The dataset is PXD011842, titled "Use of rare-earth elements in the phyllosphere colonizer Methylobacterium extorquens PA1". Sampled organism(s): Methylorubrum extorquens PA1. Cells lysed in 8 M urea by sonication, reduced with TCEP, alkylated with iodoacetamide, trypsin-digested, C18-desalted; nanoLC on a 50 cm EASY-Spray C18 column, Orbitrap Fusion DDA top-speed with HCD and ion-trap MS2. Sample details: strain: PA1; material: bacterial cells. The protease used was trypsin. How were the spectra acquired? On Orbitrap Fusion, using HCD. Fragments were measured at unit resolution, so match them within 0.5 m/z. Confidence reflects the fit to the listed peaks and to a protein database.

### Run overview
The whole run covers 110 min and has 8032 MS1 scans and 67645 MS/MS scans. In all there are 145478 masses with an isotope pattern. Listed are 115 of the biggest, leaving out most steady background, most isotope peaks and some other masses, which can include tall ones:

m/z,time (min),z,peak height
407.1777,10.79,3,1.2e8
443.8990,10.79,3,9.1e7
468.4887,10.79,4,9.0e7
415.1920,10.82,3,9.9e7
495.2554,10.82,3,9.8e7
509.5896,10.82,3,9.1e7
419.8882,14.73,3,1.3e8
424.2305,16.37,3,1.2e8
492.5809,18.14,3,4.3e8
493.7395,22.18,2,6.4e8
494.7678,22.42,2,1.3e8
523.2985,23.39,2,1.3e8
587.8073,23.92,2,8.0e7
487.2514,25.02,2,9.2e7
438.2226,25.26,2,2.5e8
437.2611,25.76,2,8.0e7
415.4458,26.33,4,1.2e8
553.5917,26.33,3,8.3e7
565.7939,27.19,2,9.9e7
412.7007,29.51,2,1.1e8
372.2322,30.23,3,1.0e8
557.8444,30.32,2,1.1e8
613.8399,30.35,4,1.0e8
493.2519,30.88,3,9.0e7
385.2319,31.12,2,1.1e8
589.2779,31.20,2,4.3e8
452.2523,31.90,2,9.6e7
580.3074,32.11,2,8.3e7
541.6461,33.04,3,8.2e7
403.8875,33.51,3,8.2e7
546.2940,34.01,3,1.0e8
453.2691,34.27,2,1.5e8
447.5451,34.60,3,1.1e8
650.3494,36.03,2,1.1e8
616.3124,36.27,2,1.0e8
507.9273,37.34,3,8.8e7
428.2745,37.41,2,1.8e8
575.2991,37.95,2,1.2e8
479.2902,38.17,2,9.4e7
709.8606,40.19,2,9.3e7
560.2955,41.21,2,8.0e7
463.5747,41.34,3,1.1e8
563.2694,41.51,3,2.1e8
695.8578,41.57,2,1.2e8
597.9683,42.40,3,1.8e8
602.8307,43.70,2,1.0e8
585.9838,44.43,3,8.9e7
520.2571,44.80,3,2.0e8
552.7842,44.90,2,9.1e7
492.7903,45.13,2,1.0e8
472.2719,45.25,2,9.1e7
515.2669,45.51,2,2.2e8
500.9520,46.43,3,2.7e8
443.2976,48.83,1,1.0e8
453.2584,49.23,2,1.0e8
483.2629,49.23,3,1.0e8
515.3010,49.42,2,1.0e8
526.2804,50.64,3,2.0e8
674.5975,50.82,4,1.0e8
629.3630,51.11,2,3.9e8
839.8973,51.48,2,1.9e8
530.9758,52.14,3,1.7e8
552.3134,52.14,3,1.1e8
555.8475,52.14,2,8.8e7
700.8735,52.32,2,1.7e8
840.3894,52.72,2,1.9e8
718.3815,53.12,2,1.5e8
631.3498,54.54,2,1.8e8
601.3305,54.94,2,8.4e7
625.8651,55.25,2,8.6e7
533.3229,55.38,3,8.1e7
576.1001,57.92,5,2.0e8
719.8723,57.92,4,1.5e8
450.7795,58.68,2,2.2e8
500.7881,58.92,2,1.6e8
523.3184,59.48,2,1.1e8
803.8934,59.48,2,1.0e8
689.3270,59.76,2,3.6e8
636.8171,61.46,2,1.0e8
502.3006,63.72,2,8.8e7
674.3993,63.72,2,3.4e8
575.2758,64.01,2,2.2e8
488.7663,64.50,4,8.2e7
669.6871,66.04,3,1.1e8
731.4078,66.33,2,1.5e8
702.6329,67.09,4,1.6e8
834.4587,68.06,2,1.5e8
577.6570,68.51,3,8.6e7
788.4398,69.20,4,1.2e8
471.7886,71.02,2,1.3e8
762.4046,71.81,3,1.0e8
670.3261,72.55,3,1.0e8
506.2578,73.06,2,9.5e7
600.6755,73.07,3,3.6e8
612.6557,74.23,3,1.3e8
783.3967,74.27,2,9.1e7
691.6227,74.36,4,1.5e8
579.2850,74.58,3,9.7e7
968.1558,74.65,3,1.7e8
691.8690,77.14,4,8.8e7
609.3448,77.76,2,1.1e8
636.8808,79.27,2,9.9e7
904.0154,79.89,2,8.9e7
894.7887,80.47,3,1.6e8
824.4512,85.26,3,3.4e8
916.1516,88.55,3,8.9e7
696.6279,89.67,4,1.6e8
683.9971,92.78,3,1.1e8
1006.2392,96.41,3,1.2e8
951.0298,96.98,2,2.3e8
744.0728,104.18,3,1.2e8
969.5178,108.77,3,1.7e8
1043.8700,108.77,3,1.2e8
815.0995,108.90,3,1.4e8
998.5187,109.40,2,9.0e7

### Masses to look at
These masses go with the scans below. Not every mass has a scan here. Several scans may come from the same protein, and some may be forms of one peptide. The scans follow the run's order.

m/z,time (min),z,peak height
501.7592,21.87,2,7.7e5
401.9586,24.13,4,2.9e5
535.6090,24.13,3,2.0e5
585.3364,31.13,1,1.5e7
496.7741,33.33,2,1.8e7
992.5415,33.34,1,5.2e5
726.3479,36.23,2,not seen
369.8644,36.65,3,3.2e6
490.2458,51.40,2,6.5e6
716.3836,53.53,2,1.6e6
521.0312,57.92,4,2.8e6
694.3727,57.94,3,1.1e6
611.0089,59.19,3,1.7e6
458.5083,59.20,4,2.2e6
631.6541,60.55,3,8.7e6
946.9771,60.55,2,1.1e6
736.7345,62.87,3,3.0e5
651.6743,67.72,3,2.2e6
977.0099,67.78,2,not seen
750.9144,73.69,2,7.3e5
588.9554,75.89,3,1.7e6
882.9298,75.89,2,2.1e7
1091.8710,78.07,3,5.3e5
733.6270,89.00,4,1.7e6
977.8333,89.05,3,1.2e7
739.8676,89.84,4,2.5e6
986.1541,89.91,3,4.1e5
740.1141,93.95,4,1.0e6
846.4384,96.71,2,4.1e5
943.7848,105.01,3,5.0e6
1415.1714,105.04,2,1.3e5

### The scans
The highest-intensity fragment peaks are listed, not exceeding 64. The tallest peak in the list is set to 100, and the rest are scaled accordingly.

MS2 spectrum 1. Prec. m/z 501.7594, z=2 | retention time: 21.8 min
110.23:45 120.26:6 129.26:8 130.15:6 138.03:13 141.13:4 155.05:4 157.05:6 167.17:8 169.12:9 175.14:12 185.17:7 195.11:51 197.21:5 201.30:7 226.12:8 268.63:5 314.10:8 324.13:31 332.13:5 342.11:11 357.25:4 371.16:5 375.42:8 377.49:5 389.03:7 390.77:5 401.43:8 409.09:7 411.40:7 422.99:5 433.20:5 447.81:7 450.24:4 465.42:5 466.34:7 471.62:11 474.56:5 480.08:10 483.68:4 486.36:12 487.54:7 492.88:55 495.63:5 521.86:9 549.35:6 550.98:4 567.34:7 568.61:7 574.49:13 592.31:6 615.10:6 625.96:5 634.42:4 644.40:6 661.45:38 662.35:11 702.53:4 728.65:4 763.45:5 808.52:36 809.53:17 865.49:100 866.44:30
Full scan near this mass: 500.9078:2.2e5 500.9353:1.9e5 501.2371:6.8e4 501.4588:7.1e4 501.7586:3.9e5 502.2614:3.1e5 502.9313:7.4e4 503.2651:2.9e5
Identified fragments: 175.14 is y1 +R, 574.49 is y6, 661.45 is y7 +S, 808.52 is y8 +F, 865.49 is y9 +G, 195.11 is b2 +HG, 342.11 is b3 +F, 157.05 is y1-H2O, 486.36 is y5-NH3, 324.13 is b3-H2O, 167.17 is a2, 314.10 is a3, 492.88 is prec-H2O^2, 120.26 is imm F, 662.35 is y7 isotope, 809.53 is y8 isotope, 866.44 is y9 isotope
Call: HGFSASGLAR
Estimated confidence: firm, 99%
Source protein: DNA-binding protein (BK022_08630, A0A1S1P7D0, Methylorubrum extorquens)

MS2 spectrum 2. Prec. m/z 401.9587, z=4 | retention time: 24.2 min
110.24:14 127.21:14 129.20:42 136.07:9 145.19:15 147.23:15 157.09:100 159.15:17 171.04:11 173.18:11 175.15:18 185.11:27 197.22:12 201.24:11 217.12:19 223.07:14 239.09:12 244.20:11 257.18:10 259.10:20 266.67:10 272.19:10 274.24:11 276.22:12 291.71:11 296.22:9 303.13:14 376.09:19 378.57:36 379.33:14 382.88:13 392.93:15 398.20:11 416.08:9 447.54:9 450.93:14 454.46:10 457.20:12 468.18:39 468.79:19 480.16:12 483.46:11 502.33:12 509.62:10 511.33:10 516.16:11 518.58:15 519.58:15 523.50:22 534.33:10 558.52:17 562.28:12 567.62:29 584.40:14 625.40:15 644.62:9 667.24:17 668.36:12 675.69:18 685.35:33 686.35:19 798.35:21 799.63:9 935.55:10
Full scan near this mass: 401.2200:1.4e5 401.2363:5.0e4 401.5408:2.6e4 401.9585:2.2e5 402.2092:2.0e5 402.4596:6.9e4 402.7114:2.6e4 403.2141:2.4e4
Identified fragments: 175.15 is y1 +R, 145.19 is y2^2 +N, 376.09 is y3 +S, 584.40 is y5 +AH, 685.35 is y6 +T, 798.35 is y7 +I, 935.55 is y8 +H, 468.18 is y8^2, 378.57 is y10^3 +PT, 185.11 is b2 +AL, 511.33 is b10^2, 157.09 is a2 or y1-H2O, 686.35 is y6 isotope
Call: ALATDPTHITAHSNR
Estimated confidence: firm, 99%
Source protein: protein O-GlcNAc transferase (BK022_02445, A0A1S1P9V9, Methylorubrum extorquens)

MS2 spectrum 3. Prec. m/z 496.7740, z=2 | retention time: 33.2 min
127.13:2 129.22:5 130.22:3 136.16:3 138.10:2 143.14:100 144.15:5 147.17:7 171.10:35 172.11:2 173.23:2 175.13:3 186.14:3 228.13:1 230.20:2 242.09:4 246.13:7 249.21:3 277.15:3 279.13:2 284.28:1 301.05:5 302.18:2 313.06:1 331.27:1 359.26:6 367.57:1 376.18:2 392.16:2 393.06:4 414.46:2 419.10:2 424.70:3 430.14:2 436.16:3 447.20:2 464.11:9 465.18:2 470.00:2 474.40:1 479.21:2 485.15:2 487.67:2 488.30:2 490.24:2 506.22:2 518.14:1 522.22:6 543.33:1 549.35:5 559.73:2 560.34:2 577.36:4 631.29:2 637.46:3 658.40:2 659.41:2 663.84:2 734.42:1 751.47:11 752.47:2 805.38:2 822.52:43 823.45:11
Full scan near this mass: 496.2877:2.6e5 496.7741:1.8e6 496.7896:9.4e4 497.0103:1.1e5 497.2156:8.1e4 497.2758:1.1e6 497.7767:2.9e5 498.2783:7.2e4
Identified fragments: 147.17 is y1 +K, 246.13 is y2 +V, 359.26 is y3 +I, 522.22 is y4 +Y, 637.46 is y5 +D, 751.47 is y6 +N, 822.52 is y7 +A, 171.10 is b2 +AV, 242.09 is b3 +A, 143.14 is a2, 136.16 is imm Y, 752.47 is y6 isotope, 823.45 is y7 isotope
Call: AVANDYIVK
Estimated confidence: firm, 99%
Source protein: Adenosylhomocysteinase (ahcY, A9VYP7, Methylorubrum extorquens)

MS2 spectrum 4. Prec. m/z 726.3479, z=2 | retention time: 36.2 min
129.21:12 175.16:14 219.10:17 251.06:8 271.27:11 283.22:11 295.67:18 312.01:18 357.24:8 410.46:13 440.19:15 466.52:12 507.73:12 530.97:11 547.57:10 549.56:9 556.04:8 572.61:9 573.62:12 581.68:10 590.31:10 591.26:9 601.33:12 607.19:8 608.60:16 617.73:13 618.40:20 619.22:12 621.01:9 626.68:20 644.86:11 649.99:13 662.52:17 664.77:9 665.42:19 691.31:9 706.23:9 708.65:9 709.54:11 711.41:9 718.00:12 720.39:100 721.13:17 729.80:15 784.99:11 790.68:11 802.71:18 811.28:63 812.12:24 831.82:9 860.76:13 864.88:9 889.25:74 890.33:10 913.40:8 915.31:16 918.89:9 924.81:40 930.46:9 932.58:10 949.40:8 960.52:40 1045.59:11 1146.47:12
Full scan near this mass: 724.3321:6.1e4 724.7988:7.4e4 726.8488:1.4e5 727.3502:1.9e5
Identified fragments: no assignments
Call: unassigned

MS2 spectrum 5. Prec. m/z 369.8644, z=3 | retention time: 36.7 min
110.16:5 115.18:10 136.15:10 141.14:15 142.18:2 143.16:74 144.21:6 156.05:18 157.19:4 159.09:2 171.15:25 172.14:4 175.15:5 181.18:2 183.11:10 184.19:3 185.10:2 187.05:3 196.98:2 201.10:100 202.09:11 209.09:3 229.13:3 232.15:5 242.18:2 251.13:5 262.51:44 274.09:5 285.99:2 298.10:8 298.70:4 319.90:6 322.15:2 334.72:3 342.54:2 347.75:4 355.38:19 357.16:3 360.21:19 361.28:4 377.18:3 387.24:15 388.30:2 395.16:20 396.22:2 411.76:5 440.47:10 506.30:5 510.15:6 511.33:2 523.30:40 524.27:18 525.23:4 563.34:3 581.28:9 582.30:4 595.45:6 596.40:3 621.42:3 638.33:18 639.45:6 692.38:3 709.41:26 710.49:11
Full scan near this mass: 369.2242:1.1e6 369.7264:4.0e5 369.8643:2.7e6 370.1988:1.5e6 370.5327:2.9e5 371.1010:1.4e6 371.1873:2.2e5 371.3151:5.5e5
Identified fragments: 360.21 is y3 +GRK, 523.30 is y4 +Y, 262.51 is y4^2, 638.33 is y5 +D, 709.41 is y6 +A, 355.38 is y6^2, 411.76 is y7^2 +L, 440.47 is y8^2 +G, 229.13 is b2 +DI, 115.18 is b2^2, 201.10 is a2, 136.15 is imm Y, 361.28 is y3 isotope, 524.27 is y4 isotope, 639.45 is y5 isotope, 710.49 is y6 isotope
Call: DIGLADYGRK
Estimated confidence: firm, 99%
Source protein: Adenosylhomocysteinase (ahcY, A9VYP7, Methylorubrum extorquens)

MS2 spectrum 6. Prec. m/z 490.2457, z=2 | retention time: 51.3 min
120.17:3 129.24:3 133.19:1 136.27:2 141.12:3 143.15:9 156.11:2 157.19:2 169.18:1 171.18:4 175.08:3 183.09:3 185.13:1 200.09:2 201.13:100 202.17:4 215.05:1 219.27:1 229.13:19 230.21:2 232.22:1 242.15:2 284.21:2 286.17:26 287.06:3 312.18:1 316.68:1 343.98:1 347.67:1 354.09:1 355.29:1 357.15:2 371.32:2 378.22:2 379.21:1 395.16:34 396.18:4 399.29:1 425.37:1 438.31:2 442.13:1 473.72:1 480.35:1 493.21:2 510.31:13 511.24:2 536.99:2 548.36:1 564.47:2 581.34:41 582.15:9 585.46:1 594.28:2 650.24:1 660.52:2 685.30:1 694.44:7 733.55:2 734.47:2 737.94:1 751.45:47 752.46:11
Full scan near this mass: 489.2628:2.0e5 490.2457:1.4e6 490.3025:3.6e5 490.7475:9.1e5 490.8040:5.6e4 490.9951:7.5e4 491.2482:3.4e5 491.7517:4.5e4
Against scan 5, the neutral mass is about 128.09 Da lighter. The peaks in common include that scan's b2. Shifted by that mass: scan 5's y4 to 395.16 (y3 here), y5 to 510.31 (y4 here), y6 to 581.34 (y5 here).
Identified fragments: 175.08 is y1 +R, 395.16 is y3 +YG, 510.31 is y4 +D, 581.34 is y5 +A, 694.44 is y6 +L, 751.45 is y7 +G, 229.13 is b2 +DI, 286.17 is b3 +G, 734.47 is y7-NH3, 201.13 is a2, 371.32 is a4, 396.18 is y3 isotope, 511.24 is y4 isotope, 582.15 is y5 isotope, 752.46 is y7 isotope
Call: DIGLADYGR
Estimated confidence: firm, 99%
Source protein: Adenosylhomocysteinase (ahcY, A9VYP7, Methylorubrum extorquens)

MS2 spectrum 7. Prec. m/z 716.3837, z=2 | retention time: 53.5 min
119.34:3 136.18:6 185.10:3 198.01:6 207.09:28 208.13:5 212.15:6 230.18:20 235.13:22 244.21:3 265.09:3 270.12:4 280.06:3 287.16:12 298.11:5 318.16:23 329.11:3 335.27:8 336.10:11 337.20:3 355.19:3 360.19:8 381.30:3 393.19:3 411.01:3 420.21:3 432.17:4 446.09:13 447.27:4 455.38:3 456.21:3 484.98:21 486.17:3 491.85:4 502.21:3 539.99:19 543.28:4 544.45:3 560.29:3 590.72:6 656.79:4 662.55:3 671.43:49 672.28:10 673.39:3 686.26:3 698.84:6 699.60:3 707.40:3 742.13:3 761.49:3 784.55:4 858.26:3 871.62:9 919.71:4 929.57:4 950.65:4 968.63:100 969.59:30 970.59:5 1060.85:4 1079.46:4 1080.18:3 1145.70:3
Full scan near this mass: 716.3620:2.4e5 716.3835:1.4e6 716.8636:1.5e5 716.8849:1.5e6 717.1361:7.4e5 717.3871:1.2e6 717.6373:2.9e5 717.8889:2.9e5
Identified fragments: 360.19 is y3 +ANR, 671.43 is y6 +PTI, 784.55 is y7 +L, 871.62 is y8 +S, 968.63 is y9 +P, 484.98 is y9^2, 235.13 is b2 +AY, 336.10 is b3 +T, 761.49 is b7, 455.38 is y4-H2O, 950.65 is y9-H2O, 539.99 is y10-H2O^2, 318.16 is b3-H2O, 543.28 is b5-H2O, 207.09 is a2, 707.40 is prec-H2O^2, 136.18 is imm Y, 672.28 is y6 isotope, 969.59 is y9 isotope
Call: AYTQPSLPTIANR
Estimated confidence: firm, 99%
Source protein: Lipoprotein (BK022_14870, A0A1S1P482, Methylorubrum extorquens)

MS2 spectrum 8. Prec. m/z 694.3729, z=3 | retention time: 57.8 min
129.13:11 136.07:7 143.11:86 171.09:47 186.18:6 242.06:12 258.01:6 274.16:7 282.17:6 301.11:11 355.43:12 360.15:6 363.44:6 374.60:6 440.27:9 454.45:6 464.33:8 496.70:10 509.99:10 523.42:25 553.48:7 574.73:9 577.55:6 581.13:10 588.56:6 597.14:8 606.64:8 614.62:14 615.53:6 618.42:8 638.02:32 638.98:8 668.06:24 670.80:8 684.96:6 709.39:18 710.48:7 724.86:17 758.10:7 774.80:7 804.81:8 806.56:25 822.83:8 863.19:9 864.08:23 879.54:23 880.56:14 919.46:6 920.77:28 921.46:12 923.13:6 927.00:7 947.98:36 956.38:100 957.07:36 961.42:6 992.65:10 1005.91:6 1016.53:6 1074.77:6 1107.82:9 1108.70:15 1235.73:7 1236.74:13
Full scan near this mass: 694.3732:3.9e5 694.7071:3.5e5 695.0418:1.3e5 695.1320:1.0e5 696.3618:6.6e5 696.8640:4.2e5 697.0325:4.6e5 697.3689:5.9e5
Relative to scan 5, the neutral mass is about 973.53 Da heavier. The peaks in common include scan 5's y3, y4, y6 and y6^2.
Identified fragments: 360.15 is y3 +GRK, 523.42 is y4 +Y, 709.39 is y6 +AD, 355.43 is y6^2, 879.54 is y8 +GL, 992.65 is y9 +I, 496.70 is y9^2, 1107.82 is y10 +D, 1235.73 is y11 +K, 618.42 is y11^2, 668.06 is y12^2 +V, 724.86 is y13^2 +I, 920.77 is y16^2 +NDY, 956.38 is y17^2 +A, 670.80 is y18^3 +V, 171.09 is b2 +AV, 242.06 is b3 +A, 129.13 is y1-H2O, 143.11 is a2, 638.02 is y17^3 or y5, 136.07 is imm Y, 710.48 is y6 isotope, 880.56 is y8 isotope
Call: AVANDYIVKDIGLADYGRK
Estimated confidence: firm, 99%
Source protein: Adenosylhomocysteinase (ahcY, A9VYP7, Methylorubrum extorquens)

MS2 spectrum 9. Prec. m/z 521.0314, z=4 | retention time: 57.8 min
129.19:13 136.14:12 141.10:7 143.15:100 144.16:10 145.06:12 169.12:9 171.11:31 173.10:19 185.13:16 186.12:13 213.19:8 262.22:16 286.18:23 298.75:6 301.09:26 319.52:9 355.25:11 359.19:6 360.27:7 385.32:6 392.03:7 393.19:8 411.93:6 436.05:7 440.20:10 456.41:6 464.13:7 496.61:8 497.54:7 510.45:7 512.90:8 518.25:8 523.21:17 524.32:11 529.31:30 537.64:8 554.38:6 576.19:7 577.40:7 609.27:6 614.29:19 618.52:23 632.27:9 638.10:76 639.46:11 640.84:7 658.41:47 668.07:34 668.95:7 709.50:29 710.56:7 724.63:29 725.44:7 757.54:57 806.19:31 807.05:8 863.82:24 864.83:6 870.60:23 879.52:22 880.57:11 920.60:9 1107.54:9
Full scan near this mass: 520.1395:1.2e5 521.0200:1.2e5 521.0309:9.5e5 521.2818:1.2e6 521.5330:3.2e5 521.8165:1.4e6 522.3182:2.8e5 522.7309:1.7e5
The same neutral mass as scan 8, at another charge and at about the same time. The peaks in common include that scan's y6, y6^2, y8, y10, y11^2, y12^2, y13^2 and y16^2.
Identified fragments: 360.27 is y3 +GRK, 523.21 is y4 +Y, 262.22 is y4^2, 709.50 is y6 +AD, 355.25 is y6^2, 411.93 is y7^2 +L, 879.52 is y8 +G, 1107.54 is y10 +DI, 554.38 is y10^2, 618.52 is y11^2 +K, 668.07 is y12^2 +V, 724.63 is y13^2 +I, 806.19 is y14^2 +Y, 537.64 is y14^3, 863.82 is y15^2 +D, 576.19 is y15^3, 920.60 is y16^2 +N, 614.29 is y16^3, 171.11 is b2 +AV, 129.19 is y1-H2O, 286.18 is y2-NH3, 143.15 is a2, 638.10 is y5 or y17^3, 136.14 is imm Y, 710.56 is y6 isotope, 880.57 is y8 isotope
Call: AVANDYIVKDIGLADYGRK
Estimated confidence: firm, 99%
Source protein: Adenosylhomocysteinase (ahcY, A9VYP7, Methylorubrum extorquens)

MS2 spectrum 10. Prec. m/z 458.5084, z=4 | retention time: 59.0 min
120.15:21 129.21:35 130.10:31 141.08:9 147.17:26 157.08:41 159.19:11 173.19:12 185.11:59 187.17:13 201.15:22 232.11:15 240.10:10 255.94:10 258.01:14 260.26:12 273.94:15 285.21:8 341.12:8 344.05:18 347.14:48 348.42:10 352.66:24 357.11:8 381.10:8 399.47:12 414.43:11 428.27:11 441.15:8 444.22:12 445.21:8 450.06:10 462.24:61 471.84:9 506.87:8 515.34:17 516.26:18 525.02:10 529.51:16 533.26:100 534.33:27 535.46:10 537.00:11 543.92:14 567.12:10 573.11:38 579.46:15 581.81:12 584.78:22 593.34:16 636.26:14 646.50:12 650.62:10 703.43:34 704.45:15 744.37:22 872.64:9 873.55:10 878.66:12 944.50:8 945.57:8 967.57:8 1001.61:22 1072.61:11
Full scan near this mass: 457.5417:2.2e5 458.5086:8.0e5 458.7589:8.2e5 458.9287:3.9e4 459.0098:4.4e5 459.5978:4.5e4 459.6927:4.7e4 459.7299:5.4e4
Identified fragments: 147.17 is y1 +K, 260.26 is y2 +I, 347.14 is y3 +S, 462.24 is y4 +D, 533.26 is y5 +A, 646.50 is y6 +L, 703.43 is y7 +G, 506.87 is y14^3, 185.11 is b2 +LA, 529.51 is b9^2, 593.34 is b11^2 +AG, 129.21 is y1-H2O, 444.22 is y4-H2O, 516.26 is y5-NH3, 157.08 is a2, 120.15 is imm F, 159.19 is imm W, 534.33 is y5 isotope, 704.45 is y7 isotope
Call: LAEKPKGWFAGLADSIK
Estimated confidence: firm, 99%
Source protein: Adenosylhomocysteinase (ahcY, A9VYP7, Methylorubrum extorquens)

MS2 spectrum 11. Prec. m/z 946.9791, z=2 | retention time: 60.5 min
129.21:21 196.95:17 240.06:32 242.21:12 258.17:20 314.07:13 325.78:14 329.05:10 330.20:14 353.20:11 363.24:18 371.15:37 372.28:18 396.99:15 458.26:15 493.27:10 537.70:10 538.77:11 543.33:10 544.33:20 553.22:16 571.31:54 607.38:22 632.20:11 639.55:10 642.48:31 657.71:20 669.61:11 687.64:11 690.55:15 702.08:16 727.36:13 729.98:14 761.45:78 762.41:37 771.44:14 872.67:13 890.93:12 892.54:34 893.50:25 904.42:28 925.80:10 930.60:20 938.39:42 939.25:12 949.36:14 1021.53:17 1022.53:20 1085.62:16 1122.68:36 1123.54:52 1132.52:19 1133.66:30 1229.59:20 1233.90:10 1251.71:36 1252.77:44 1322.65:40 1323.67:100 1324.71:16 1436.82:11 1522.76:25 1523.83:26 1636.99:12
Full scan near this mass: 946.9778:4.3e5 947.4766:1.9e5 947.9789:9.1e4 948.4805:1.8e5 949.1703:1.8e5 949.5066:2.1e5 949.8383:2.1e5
Identified fragments: 363.24 is y3 +STR, 607.38 is y5 +LM, 761.45 is y7 +PG, 892.54 is y8 +M, 1021.53 is y9 +E, 1122.68 is y10 +T, 1251.71 is y11 +E, 1322.65 is y12 +A, 1522.76 is y14 +SI, 258.17 is b2 +KE, 371.15 is b3 +I, 458.26 is b4 +S, 571.31 is b5 +I, 642.48 is b6 +A, 771.44 is b7 +E, 872.67 is b8 +T, 1132.52 is b10 +EM, 1229.59 is b11 +P, 240.06 is b2-H2O, 353.20 is b3-H2O, 543.33 is a5, 938.39 is prec-H2O^2, 762.41 is y7 isotope, 1523.83 is y14 isotope
Call: KEISIAETEMPGLMSTR
Estimated confidence: firm, 99%
Source protein: Adenosylhomocysteinase (ahcY, A9VYP7, Methylorubrum extorquens)

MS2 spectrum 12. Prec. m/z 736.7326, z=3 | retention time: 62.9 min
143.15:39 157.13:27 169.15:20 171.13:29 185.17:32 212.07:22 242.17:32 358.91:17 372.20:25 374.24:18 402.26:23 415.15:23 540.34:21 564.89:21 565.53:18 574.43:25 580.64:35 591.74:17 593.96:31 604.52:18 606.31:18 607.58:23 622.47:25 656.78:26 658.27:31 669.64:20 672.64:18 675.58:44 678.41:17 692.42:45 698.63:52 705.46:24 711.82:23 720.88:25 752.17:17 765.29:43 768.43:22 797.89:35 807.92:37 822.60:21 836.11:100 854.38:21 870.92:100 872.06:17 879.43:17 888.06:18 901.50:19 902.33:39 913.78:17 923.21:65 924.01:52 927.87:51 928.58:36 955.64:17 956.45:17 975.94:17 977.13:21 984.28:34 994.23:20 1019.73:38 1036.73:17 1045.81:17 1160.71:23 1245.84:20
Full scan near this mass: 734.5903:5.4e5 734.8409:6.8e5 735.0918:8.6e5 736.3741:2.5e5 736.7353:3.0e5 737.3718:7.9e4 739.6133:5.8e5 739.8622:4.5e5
Identified fragments: 565.53 is y4, 622.47 is y5 +G, 1160.71 is y10, 765.29 is y14^2, 870.92 is y16^2 +PN, 927.87 is y17^2 +N, 984.28 is y18^2 +L, 1019.73 is y19^2 +A, 171.13 is b2 +AV, 242.17 is b3 +A, 157.13 is y1-H2O, 143.15 is a2, 580.64 is y10^2 or y16^3, 822.60 is b17^2 or y7
Call: AVALNPNLAIAHSNLSGVYQR
Estimated confidence: firm, 99%
Source protein: protein O-GlcNAc transferase (BK022_02445, A0A1S1P9V9, Methylorubrum extorquens)

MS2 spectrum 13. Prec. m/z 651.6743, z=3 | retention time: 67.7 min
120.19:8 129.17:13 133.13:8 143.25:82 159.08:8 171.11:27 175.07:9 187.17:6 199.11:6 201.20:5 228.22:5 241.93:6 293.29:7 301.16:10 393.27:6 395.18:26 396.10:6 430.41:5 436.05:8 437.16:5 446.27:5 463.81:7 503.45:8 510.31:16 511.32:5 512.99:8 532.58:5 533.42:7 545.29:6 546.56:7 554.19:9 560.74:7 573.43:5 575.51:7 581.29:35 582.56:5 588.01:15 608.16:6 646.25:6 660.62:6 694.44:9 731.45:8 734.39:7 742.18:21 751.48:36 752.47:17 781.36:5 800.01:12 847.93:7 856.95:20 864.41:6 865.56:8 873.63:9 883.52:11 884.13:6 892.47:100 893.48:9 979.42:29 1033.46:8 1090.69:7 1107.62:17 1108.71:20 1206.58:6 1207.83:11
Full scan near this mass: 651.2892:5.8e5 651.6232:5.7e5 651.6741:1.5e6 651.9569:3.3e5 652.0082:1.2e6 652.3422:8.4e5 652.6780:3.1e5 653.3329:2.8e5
Against scan 9, the neutral mass is about 128.10 Da lighter. The peaks in common include scan 9's b2. Shifted by that mass, divided by the ion's charge: that scan's y4 to 395.18 (y3 here), y6 to 581.29 (y5 here), y8 to 751.48 (y7 here), y10 to 979.42 (y9 here), y11^2 to 554.19 (y10^2 here).
Identified fragments: 175.07 is y1 +R, 395.18 is y3 +YG, 510.31 is y4 +D, 581.29 is y5 +A, 694.44 is y6 +L, 751.48 is y7 +G, 864.41 is y8 +I, 979.42 is y9 +D, 1107.62 is y10 +K, 554.19 is y10^2, 1206.58 is y11 +V, 660.62 is y12^2 +I, 742.18 is y13^2 +Y, 533.42 is y14^3 +D, 171.11 is b2 +AV, 734.39 is y7-NH3, 143.25 is a2, 396.10 is y3 isotope, 511.32 is y4 isotope, 752.47 is y7 isotope
Call: AVANDYIVKDIGLADYGR
Estimated confidence: firm, 99%
Source protein: Adenosylhomocysteinase (ahcY, A9VYP7, Methylorubrum extorquens)

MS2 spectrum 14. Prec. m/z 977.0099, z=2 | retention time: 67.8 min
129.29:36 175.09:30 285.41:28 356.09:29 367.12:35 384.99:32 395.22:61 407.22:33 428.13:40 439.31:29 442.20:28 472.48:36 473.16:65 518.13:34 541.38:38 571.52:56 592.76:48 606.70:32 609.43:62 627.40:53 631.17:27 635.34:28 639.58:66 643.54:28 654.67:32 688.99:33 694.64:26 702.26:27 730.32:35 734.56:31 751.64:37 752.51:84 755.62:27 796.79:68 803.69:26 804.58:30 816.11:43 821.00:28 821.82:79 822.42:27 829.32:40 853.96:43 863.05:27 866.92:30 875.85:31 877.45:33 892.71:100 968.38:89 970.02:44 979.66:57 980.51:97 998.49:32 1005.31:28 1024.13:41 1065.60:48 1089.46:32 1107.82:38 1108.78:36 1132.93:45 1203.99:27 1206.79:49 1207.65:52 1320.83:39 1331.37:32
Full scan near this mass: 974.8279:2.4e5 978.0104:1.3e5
Same neutral mass as scan 13, at another charge and at about the same time. Shared peaks include that scan's y1, y3, y6, y7, y9, y10 and y11.
Identified fragments: 175.09 is y1 +R, 395.22 is y3 +YG, 694.64 is y6 +LAD, 751.64 is y7 +G, 979.66 is y9 +DI, 1107.82 is y10 +K, 1206.79 is y11 +V, 356.09 is b4, 968.38 is prec-H2O^2
Call: AVANDYIVKDIGLADYGR
Estimated confidence: firm, 99%
Source protein: Adenosylhomocysteinase (ahcY, A9VYP7, Methylorubrum extorquens)

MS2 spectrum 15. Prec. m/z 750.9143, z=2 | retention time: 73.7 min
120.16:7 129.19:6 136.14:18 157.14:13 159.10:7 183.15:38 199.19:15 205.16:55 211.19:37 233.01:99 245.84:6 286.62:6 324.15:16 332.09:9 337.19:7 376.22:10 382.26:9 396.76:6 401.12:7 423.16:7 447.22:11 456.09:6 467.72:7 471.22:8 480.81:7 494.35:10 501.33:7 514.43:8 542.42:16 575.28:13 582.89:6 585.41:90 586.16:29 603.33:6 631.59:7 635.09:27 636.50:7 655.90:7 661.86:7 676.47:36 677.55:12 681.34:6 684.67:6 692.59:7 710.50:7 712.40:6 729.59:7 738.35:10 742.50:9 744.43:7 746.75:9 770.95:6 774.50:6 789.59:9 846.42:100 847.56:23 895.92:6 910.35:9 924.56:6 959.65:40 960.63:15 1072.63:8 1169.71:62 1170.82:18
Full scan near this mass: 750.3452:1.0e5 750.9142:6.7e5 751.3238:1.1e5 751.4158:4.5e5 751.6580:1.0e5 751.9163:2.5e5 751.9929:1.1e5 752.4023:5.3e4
Identified fragments: 376.22 is y4, 447.22 is y5 +A, 575.28 is y6 +Q, 676.47 is y7 +T, 789.59 is y8 +L, 846.42 is y9 +G, 959.65 is y10 +I, 1072.63 is y11 +L, 1169.71 is y12 +P, 585.41 is y12^2, 635.09 is y13^2 +V, 233.01 is b2 +TM, 332.09 is b3 +V, 542.42 is b5 +PL, 712.40 is b7 +IG, 157.14 is y1-H2O, 205.16 is a2, 514.43 is a5, 677.55 is y7 isotope, 847.56 is y9 isotope, 960.63 is y10 isotope, 1170.82 is y12 isotope
Call: TMVPLIGLTQAGSGR
Estimated confidence: firm, 99%
Source protein: DNA-binding protein (BK022_08630, A0A1S1P7D0, Methylorubrum extorquens)

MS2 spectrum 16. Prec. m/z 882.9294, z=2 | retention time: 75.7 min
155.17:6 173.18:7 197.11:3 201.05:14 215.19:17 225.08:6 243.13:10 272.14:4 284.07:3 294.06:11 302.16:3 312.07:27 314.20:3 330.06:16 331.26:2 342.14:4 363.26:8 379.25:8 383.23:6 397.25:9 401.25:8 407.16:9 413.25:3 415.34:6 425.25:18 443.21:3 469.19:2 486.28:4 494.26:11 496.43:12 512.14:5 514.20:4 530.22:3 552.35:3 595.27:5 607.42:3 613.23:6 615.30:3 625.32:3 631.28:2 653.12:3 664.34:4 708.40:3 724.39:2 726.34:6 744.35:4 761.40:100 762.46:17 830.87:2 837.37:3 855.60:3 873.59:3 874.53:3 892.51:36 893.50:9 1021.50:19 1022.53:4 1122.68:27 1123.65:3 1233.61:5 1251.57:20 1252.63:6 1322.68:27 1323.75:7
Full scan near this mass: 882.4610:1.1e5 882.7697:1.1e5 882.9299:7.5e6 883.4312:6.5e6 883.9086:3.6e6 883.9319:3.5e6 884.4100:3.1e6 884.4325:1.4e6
Compared with scan 11, this peptide measures about 128.10 Da lighter. Shared peaks include scan 11's y3, y5, y7, y8, y9, y10, y11 and y12. Moved by the same mass: scan 11's b3 to 243.13 (b2 here), b4 to 330.06 (b3 here), b5 to 443.21 (b4 here), b6 to 514.20 (b5 here).
Identified fragments: 363.26 is y3 +STR, 494.26 is y4 +M, 607.42 is y5 +L, 664.34 is y6 +G, 761.40 is y7 +P, 892.51 is y8 +M, 1021.50 is y9 +E, 1122.68 is y10 +T, 1251.57 is y11 +E, 1322.68 is y12 +A, 243.13 is b2 +EI, 330.06 is b3 +S, 443.21 is b4 +I, 514.20 is b5 +A, 873.59 is b8 +ETE, 1233.61 is y11-H2O, 225.08 is b2-H2O, 312.07 is b3-H2O, 425.25 is b4-H2O, 496.43 is b5-H2O, 625.32 is b6-H2O, 726.34 is b7-H2O, 215.19 is a2, 302.16 is a3, 415.34 is a4, 486.28 is a5, 615.30 is a6, 762.46 is y7 isotope, 893.50 is y8 isotope, 1022.53 is y9 isotope, 1123.65 is y10 isotope, 1252.63 is y11 isotope, 1323.75 is y12 isotope
Call: EISIAETEMPGLMSTR
Estimated confidence: firm, 99%
Source protein: Adenosylhomocysteinase (ahcY, A9VYP7, Methylorubrum extorquens)

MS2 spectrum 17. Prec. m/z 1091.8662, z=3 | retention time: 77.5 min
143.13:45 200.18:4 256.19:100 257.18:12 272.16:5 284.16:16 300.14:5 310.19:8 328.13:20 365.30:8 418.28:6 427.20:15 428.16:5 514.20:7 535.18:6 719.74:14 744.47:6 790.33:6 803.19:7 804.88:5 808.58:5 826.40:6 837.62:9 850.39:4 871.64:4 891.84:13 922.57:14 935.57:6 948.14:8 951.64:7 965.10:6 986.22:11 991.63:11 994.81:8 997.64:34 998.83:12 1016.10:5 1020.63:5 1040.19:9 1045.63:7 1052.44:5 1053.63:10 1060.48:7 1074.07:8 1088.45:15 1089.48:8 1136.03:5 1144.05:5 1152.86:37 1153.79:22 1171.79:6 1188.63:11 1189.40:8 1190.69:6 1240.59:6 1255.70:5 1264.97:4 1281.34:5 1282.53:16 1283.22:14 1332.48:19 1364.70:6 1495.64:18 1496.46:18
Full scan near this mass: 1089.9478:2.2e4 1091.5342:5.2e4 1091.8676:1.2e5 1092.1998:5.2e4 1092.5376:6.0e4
Identified fragments: no assignments
Call: not identified

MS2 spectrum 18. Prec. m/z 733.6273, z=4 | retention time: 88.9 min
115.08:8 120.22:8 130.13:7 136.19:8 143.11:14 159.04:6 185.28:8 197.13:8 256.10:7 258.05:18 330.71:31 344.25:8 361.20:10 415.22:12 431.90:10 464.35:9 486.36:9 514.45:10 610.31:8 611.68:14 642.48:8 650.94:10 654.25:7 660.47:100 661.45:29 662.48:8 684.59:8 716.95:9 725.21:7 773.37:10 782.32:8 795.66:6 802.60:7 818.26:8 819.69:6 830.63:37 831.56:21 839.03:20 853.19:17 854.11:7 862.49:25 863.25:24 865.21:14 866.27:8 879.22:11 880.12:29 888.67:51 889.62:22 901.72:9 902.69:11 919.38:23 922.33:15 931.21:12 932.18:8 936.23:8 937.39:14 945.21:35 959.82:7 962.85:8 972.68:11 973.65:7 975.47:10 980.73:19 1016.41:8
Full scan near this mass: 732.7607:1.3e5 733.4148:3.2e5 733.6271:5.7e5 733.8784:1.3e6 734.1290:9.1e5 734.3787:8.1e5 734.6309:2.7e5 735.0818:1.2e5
Identified fragments: 464.35 is y4, 660.47 is y6 +PV, 330.71 is y6^2, 773.37 is y7 +I, 830.63 is y8 +G, 901.72 is y9 +A, 972.68 is y10 +A, 853.19 is b15^2, 888.67 is b16^2 +A, 945.21 is b17^2 +I, 980.73 is b18^2 +A, 130.13 is y1-NH3, 642.48 is y6-H2O, 936.23 is b17-H2O^2, 120.22 is imm F, 136.19 is imm Y, 661.45 is y6 isotope, 831.56 is y8 isotope, 973.65 is y10 isotope
Call: WVSC[Carbamidomethyl]NIYSTQDHAAAAIAAAGIPVFAVK
Estimated confidence: good, 90%
Source protein: Adenosylhomocysteinase (ahcY, A9VYP7, Methylorubrum extorquens)

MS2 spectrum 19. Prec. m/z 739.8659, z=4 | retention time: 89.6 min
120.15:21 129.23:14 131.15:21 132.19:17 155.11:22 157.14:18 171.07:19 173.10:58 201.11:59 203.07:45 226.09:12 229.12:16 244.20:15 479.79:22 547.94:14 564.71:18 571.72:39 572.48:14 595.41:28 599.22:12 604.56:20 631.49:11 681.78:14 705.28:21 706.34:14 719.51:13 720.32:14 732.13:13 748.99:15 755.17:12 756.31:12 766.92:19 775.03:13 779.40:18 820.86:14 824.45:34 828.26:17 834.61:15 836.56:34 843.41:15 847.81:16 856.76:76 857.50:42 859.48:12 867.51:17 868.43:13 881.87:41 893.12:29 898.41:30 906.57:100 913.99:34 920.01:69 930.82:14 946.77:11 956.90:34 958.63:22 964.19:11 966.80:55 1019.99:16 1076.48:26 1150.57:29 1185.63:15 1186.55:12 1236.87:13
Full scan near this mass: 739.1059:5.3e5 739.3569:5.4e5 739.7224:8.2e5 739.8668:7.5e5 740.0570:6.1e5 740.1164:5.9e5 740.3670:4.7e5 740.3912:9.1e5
Identified fragments: 719.51 is y6, 547.94 is y9^2 +EVF, 898.41 is y15^2, 599.22 is y15^3, 1019.99 is y17^2 +DK, 766.92 is y19^3 +FL, 824.45 is y21^3 +TA, 881.87 is y23^3 +GD, 201.11 is b2 +AE, 867.51 is b16^2, 173.10 is a2, 1076.48 is y18^2 or y9-H2O, 120.15 is imm F
Call: AENGDTAFLDKPESEEEEVFFALLKK
Estimated confidence: good, 90%
Source protein: Adenosylhomocysteinase (ahcY, A9VYP7, Methylorubrum extorquens)

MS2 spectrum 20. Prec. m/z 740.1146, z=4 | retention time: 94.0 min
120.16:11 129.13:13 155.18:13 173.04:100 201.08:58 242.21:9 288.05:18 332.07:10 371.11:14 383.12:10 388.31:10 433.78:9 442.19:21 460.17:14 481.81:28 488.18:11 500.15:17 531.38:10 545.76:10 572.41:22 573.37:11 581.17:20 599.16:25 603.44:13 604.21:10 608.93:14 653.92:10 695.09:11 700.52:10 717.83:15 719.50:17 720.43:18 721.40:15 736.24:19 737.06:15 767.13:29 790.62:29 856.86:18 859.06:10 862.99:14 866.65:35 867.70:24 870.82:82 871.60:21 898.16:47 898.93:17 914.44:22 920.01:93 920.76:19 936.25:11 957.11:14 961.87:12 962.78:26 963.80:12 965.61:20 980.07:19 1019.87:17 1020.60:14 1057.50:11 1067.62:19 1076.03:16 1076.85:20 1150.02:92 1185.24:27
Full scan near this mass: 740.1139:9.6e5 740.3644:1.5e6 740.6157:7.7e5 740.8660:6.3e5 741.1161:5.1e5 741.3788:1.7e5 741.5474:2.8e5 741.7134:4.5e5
Compared with scan 19, the neutral mass is about 0.99 Da heavier. The peaks in common include that scan's b2, y6, y15^2, y15^3 and y17^2.
Identified fragments: 388.31 is y3 +LKK, 572.41 is y5 +AL, 719.50 is y6 +F, 866.65 is y7 +F, 433.78 is y7^2, 965.61 is y8 +V, 898.16 is y15^2, 599.16 is y15^3, 961.87 is y16^2 +K, 1019.87 is y17^2 +D, 1076.03 is y18^2 +L, 1150.02 is y19^2 +F, 790.62 is y20^3 +A, 920.01 is y24^3, 201.08 is b2 +AE, 488.18 is b5 +N[Deamidated]GD, 129.13 is y1-H2O, 859.06 is b16-H2O^2, 173.04 is a2, 288.05 is a3, 120.16 is imm F, 573.37 is y5 isotope, 867.70 is y7 isotope
Call: AEN[Deamidated]GDTAFLDKPESEEEEVFFALLKK
Estimated confidence: good, 90%
Source protein: Adenosylhomocysteinase (ahcY, A9VYP7, Methylorubrum extorquens)

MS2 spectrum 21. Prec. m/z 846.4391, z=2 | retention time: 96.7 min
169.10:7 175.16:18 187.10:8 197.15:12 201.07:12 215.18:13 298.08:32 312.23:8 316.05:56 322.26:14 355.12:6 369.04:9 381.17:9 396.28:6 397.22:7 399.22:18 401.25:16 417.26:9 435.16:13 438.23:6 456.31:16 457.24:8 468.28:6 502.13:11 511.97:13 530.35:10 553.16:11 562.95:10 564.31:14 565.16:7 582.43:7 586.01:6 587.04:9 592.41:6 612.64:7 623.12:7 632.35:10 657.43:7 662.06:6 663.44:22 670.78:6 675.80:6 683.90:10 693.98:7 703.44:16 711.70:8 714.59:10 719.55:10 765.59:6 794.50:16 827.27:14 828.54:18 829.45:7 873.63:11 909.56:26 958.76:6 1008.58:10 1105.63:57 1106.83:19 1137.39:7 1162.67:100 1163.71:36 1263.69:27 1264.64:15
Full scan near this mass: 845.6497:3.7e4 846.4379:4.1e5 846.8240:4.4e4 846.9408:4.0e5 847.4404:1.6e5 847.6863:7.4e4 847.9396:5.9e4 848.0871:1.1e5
Identified fragments: 175.16 is y1 +R, 322.26 is y2 +F, 564.31 is y4 +EI, 663.44 is y5 +V, 794.50 is y6 +M, 909.56 is y7 +D, 1008.58 is y8 +V, 1105.63 is y9 +P, 1162.67 is y10 +G, 1263.69 is y11 +T, 632.35 is y11^2, 201.07 is b2 +LS, 316.05 is b3 +D, 530.35 is b5 +LT, 417.26 is y3-H2O, 298.08 is b3-H2O, 765.59 is b8-H2O, 401.25 is a4, 565.16 is y4 isotope, 1163.71 is y10 isotope, 1264.64 is y11 isotope
Call: LSDLTGPVDMVEIFR
Estimated confidence: firm, 99%
Source protein: CoA Binding Domain protein (BK022_13445, A0A1S1P6M1, Methylorubrum extorquens)

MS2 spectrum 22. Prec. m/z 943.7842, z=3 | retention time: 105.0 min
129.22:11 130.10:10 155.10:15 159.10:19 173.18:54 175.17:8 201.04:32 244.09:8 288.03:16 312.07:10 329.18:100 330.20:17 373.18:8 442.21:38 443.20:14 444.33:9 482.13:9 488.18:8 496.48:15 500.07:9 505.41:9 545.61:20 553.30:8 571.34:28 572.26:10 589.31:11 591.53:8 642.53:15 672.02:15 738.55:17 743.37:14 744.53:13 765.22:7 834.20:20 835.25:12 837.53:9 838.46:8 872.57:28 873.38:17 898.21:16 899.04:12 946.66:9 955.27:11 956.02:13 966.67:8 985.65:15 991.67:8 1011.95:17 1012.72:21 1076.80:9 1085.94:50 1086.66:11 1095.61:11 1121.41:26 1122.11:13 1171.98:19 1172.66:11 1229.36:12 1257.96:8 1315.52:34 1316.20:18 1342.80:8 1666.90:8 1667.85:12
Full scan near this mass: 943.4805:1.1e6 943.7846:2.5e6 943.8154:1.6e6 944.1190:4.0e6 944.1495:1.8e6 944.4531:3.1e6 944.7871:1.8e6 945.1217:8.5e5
Relative to scan 20, this peptide measures about 128.10 Da lighter. Shared peaks include that scan's b2 and b5. Moved by the same mass, divided by the ion's charge: scan 20's y6 to 591.53 (y5 here), y7 to 738.55 (y6 here), y8 to 837.53 (y7 here), y15^2 to 834.20 (y14^2 here), y16^2 to 898.21 (y15^2 here).
Identified fragments: 591.53 is y5, 738.55 is y6 +F, 837.53 is y7 +V, 966.67 is y8 +E, 1095.61 is y9 +E, 1666.90 is y14, 834.20 is y14^2, 898.21 is y15^2 +K, 1011.95 is y17^2 +LD, 1085.94 is y18^2 +F, 1121.41 is y19^2 +A, 1171.98 is y20^2 +T, 1257.96 is y22^2 +GD, 1315.52 is y23^2 +N[Deamidated], 201.04 is b2 +AE, 488.18 is b5 +N[Deamidated]GD, 589.31 is b6 +T, 946.66 is y16-H2O^2, 571.34 is b6-H2O, 173.18 is a2, 288.03 is a3, 373.18 is y3 or b4, 1229.36 is y21^2 or b22^2, 572.26 is b6-H2O isotope
Call: AEN[Deamidated]GDTAFLDKPESEEEEVFFALLK
Estimated confidence: good, 90%
Source protein: Adenosylhomocysteinase (ahcY, A9VYP7, Methylorubrum extorquens)

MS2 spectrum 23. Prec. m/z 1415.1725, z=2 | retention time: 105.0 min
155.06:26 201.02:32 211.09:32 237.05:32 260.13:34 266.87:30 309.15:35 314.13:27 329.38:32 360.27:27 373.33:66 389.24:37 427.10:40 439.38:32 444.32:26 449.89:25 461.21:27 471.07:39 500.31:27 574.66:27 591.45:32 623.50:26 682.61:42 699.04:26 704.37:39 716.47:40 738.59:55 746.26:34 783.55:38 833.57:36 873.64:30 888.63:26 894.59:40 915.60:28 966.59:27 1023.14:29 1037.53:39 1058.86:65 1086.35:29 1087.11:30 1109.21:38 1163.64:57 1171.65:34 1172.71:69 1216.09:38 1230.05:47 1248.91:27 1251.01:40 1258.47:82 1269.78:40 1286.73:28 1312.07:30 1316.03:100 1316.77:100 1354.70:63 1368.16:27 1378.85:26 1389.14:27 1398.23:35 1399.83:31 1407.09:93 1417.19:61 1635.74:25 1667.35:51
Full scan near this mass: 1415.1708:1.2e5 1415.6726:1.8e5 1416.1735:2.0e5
Same neutral mass as scan 22, in a different charge state and at about the same time. The peaks in common include that scan's b2, y5, y6, y8 and y20^2.
Identified fragments: 260.13 is y2 +LK, 444.32 is y4 +AL, 591.45 is y5 +F, 738.59 is y6 +F, 966.59 is y8 +EV, 1171.65 is y20^2, 201.02 is b2 +AE, 1163.64 is b11, 1248.91 is y22-H2O^2, 373.33 is y3 or b4, 1407.09 is prec-NH3^2
Call: AEN[Deamidated]GDTAFLDKPESEEEEVFFALLK
Estimated confidence: fair, 75%
Competing matches: something unlisted [speculative, 25%]
Source protein: Adenosylhomocysteinase (ahcY, A9VYP7, Methylorubrum extorquens), if the peptide is right

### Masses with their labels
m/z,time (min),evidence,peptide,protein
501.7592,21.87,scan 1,HGFSASGLAR,DNA-binding protein (A0A1S1P7D0)
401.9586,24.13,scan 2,ALATDPTHITAHSNR,protein O-GlcNAc transferase (A0A1S1P9V9)
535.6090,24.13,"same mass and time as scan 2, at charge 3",ALATDPTHITAHSNR,protein O-GlcNAc transferase (A0A1S1P9V9)
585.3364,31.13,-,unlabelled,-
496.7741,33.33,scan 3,AVANDYIVK,ahcY
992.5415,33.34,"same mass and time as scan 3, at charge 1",AVANDYIVK,ahcY
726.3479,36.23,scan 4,unlabelled,-
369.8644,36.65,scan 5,DIGLADYGRK,ahcY
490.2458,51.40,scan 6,DIGLADYGR,ahcY
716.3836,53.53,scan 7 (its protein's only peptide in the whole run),AYTQPSLPTIANR,Lipoprotein (A0A1S1P482) (rests on one peptide)
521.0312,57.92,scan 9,AVANDYIVKDIGLADYGRK,ahcY
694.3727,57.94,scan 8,AVANDYIVKDIGLADYGRK,ahcY
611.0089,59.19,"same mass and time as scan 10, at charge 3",LAEKPKGWFAGLADSIK,ahcY
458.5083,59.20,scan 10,LAEKPKGWFAGLADSIK,ahcY
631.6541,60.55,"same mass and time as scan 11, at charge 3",KEISIAETEMPGLMSTR,ahcY
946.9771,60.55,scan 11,KEISIAETEMPGLMSTR,ahcY
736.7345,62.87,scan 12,AVALNPNLAIAHSNLSGVYQR,protein O-GlcNAc transferase (A0A1S1P9V9)
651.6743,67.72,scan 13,AVANDYIVKDIGLADYGR,ahcY
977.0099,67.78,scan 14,AVANDYIVKDIGLADYGR,ahcY
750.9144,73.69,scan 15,TMVPLIGLTQAGSGR,DNA-binding protein (A0A1S1P7D0)
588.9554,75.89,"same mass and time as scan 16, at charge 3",EISIAETEMPGLMSTR,ahcY
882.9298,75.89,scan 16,EISIAETEMPGLMSTR,ahcY
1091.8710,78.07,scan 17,unlabelled,-
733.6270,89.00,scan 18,WVSC[Carbamidomethyl]NIYSTQDHAAAAIAAAGIPVFAVK,ahcY
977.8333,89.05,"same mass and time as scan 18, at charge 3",WVSC[Carbamidomethyl]NIYSTQDHAAAAIAAAGIPVFAVK,ahcY
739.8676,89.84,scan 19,AENGDTAFLDKPESEEEEVFFALLKK,ahcY
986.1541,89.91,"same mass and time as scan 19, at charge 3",AENGDTAFLDKPESEEEEVFFALLKK,ahcY
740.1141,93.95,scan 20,AEN[Deamidated]GDTAFLDKPESEEEEVFFALLKK,ahcY
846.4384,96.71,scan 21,LSDLTGPVDMVEIFR,CoA Binding Domain protein (A0A1S1P6M1)
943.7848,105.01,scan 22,AEN[Deamidated]GDTAFLDKPESEEEEVFFALLK,ahcY
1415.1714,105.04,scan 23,AEN[Deamidated]GDTAFLDKPESEEEEVFFALLK (uncertain),"ahcY, if the peptide is right"

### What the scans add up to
- Scans 1 and 15: 2 peptides of DNA-binding protein (BK022_08630, A0A1S1P7D0, Methylorubrum extorquens). These scans cover residues 18-27 and 83-97 of its 210 residues.
- Scans 2 and 12: 2 peptides of protein O-GlcNAc transferase (BK022_02445, A0A1S1P9V9, Methylorubrum extorquens). These scans cover residues 225-245 and 293-307 of its 717 residues.
- Scans 3, 5, 6, 8, 9, 10, 11, 13, 14, 16, 18, 19, 20 and 22: 11 peptides of Adenosylhomocysteinase (ahcY, A9VYP7, Methylorubrum extorquens). These scans cover residues 2-36, 76-103, 146-171 and 173-189 of its 468 residues. Scan 23 may belong here too.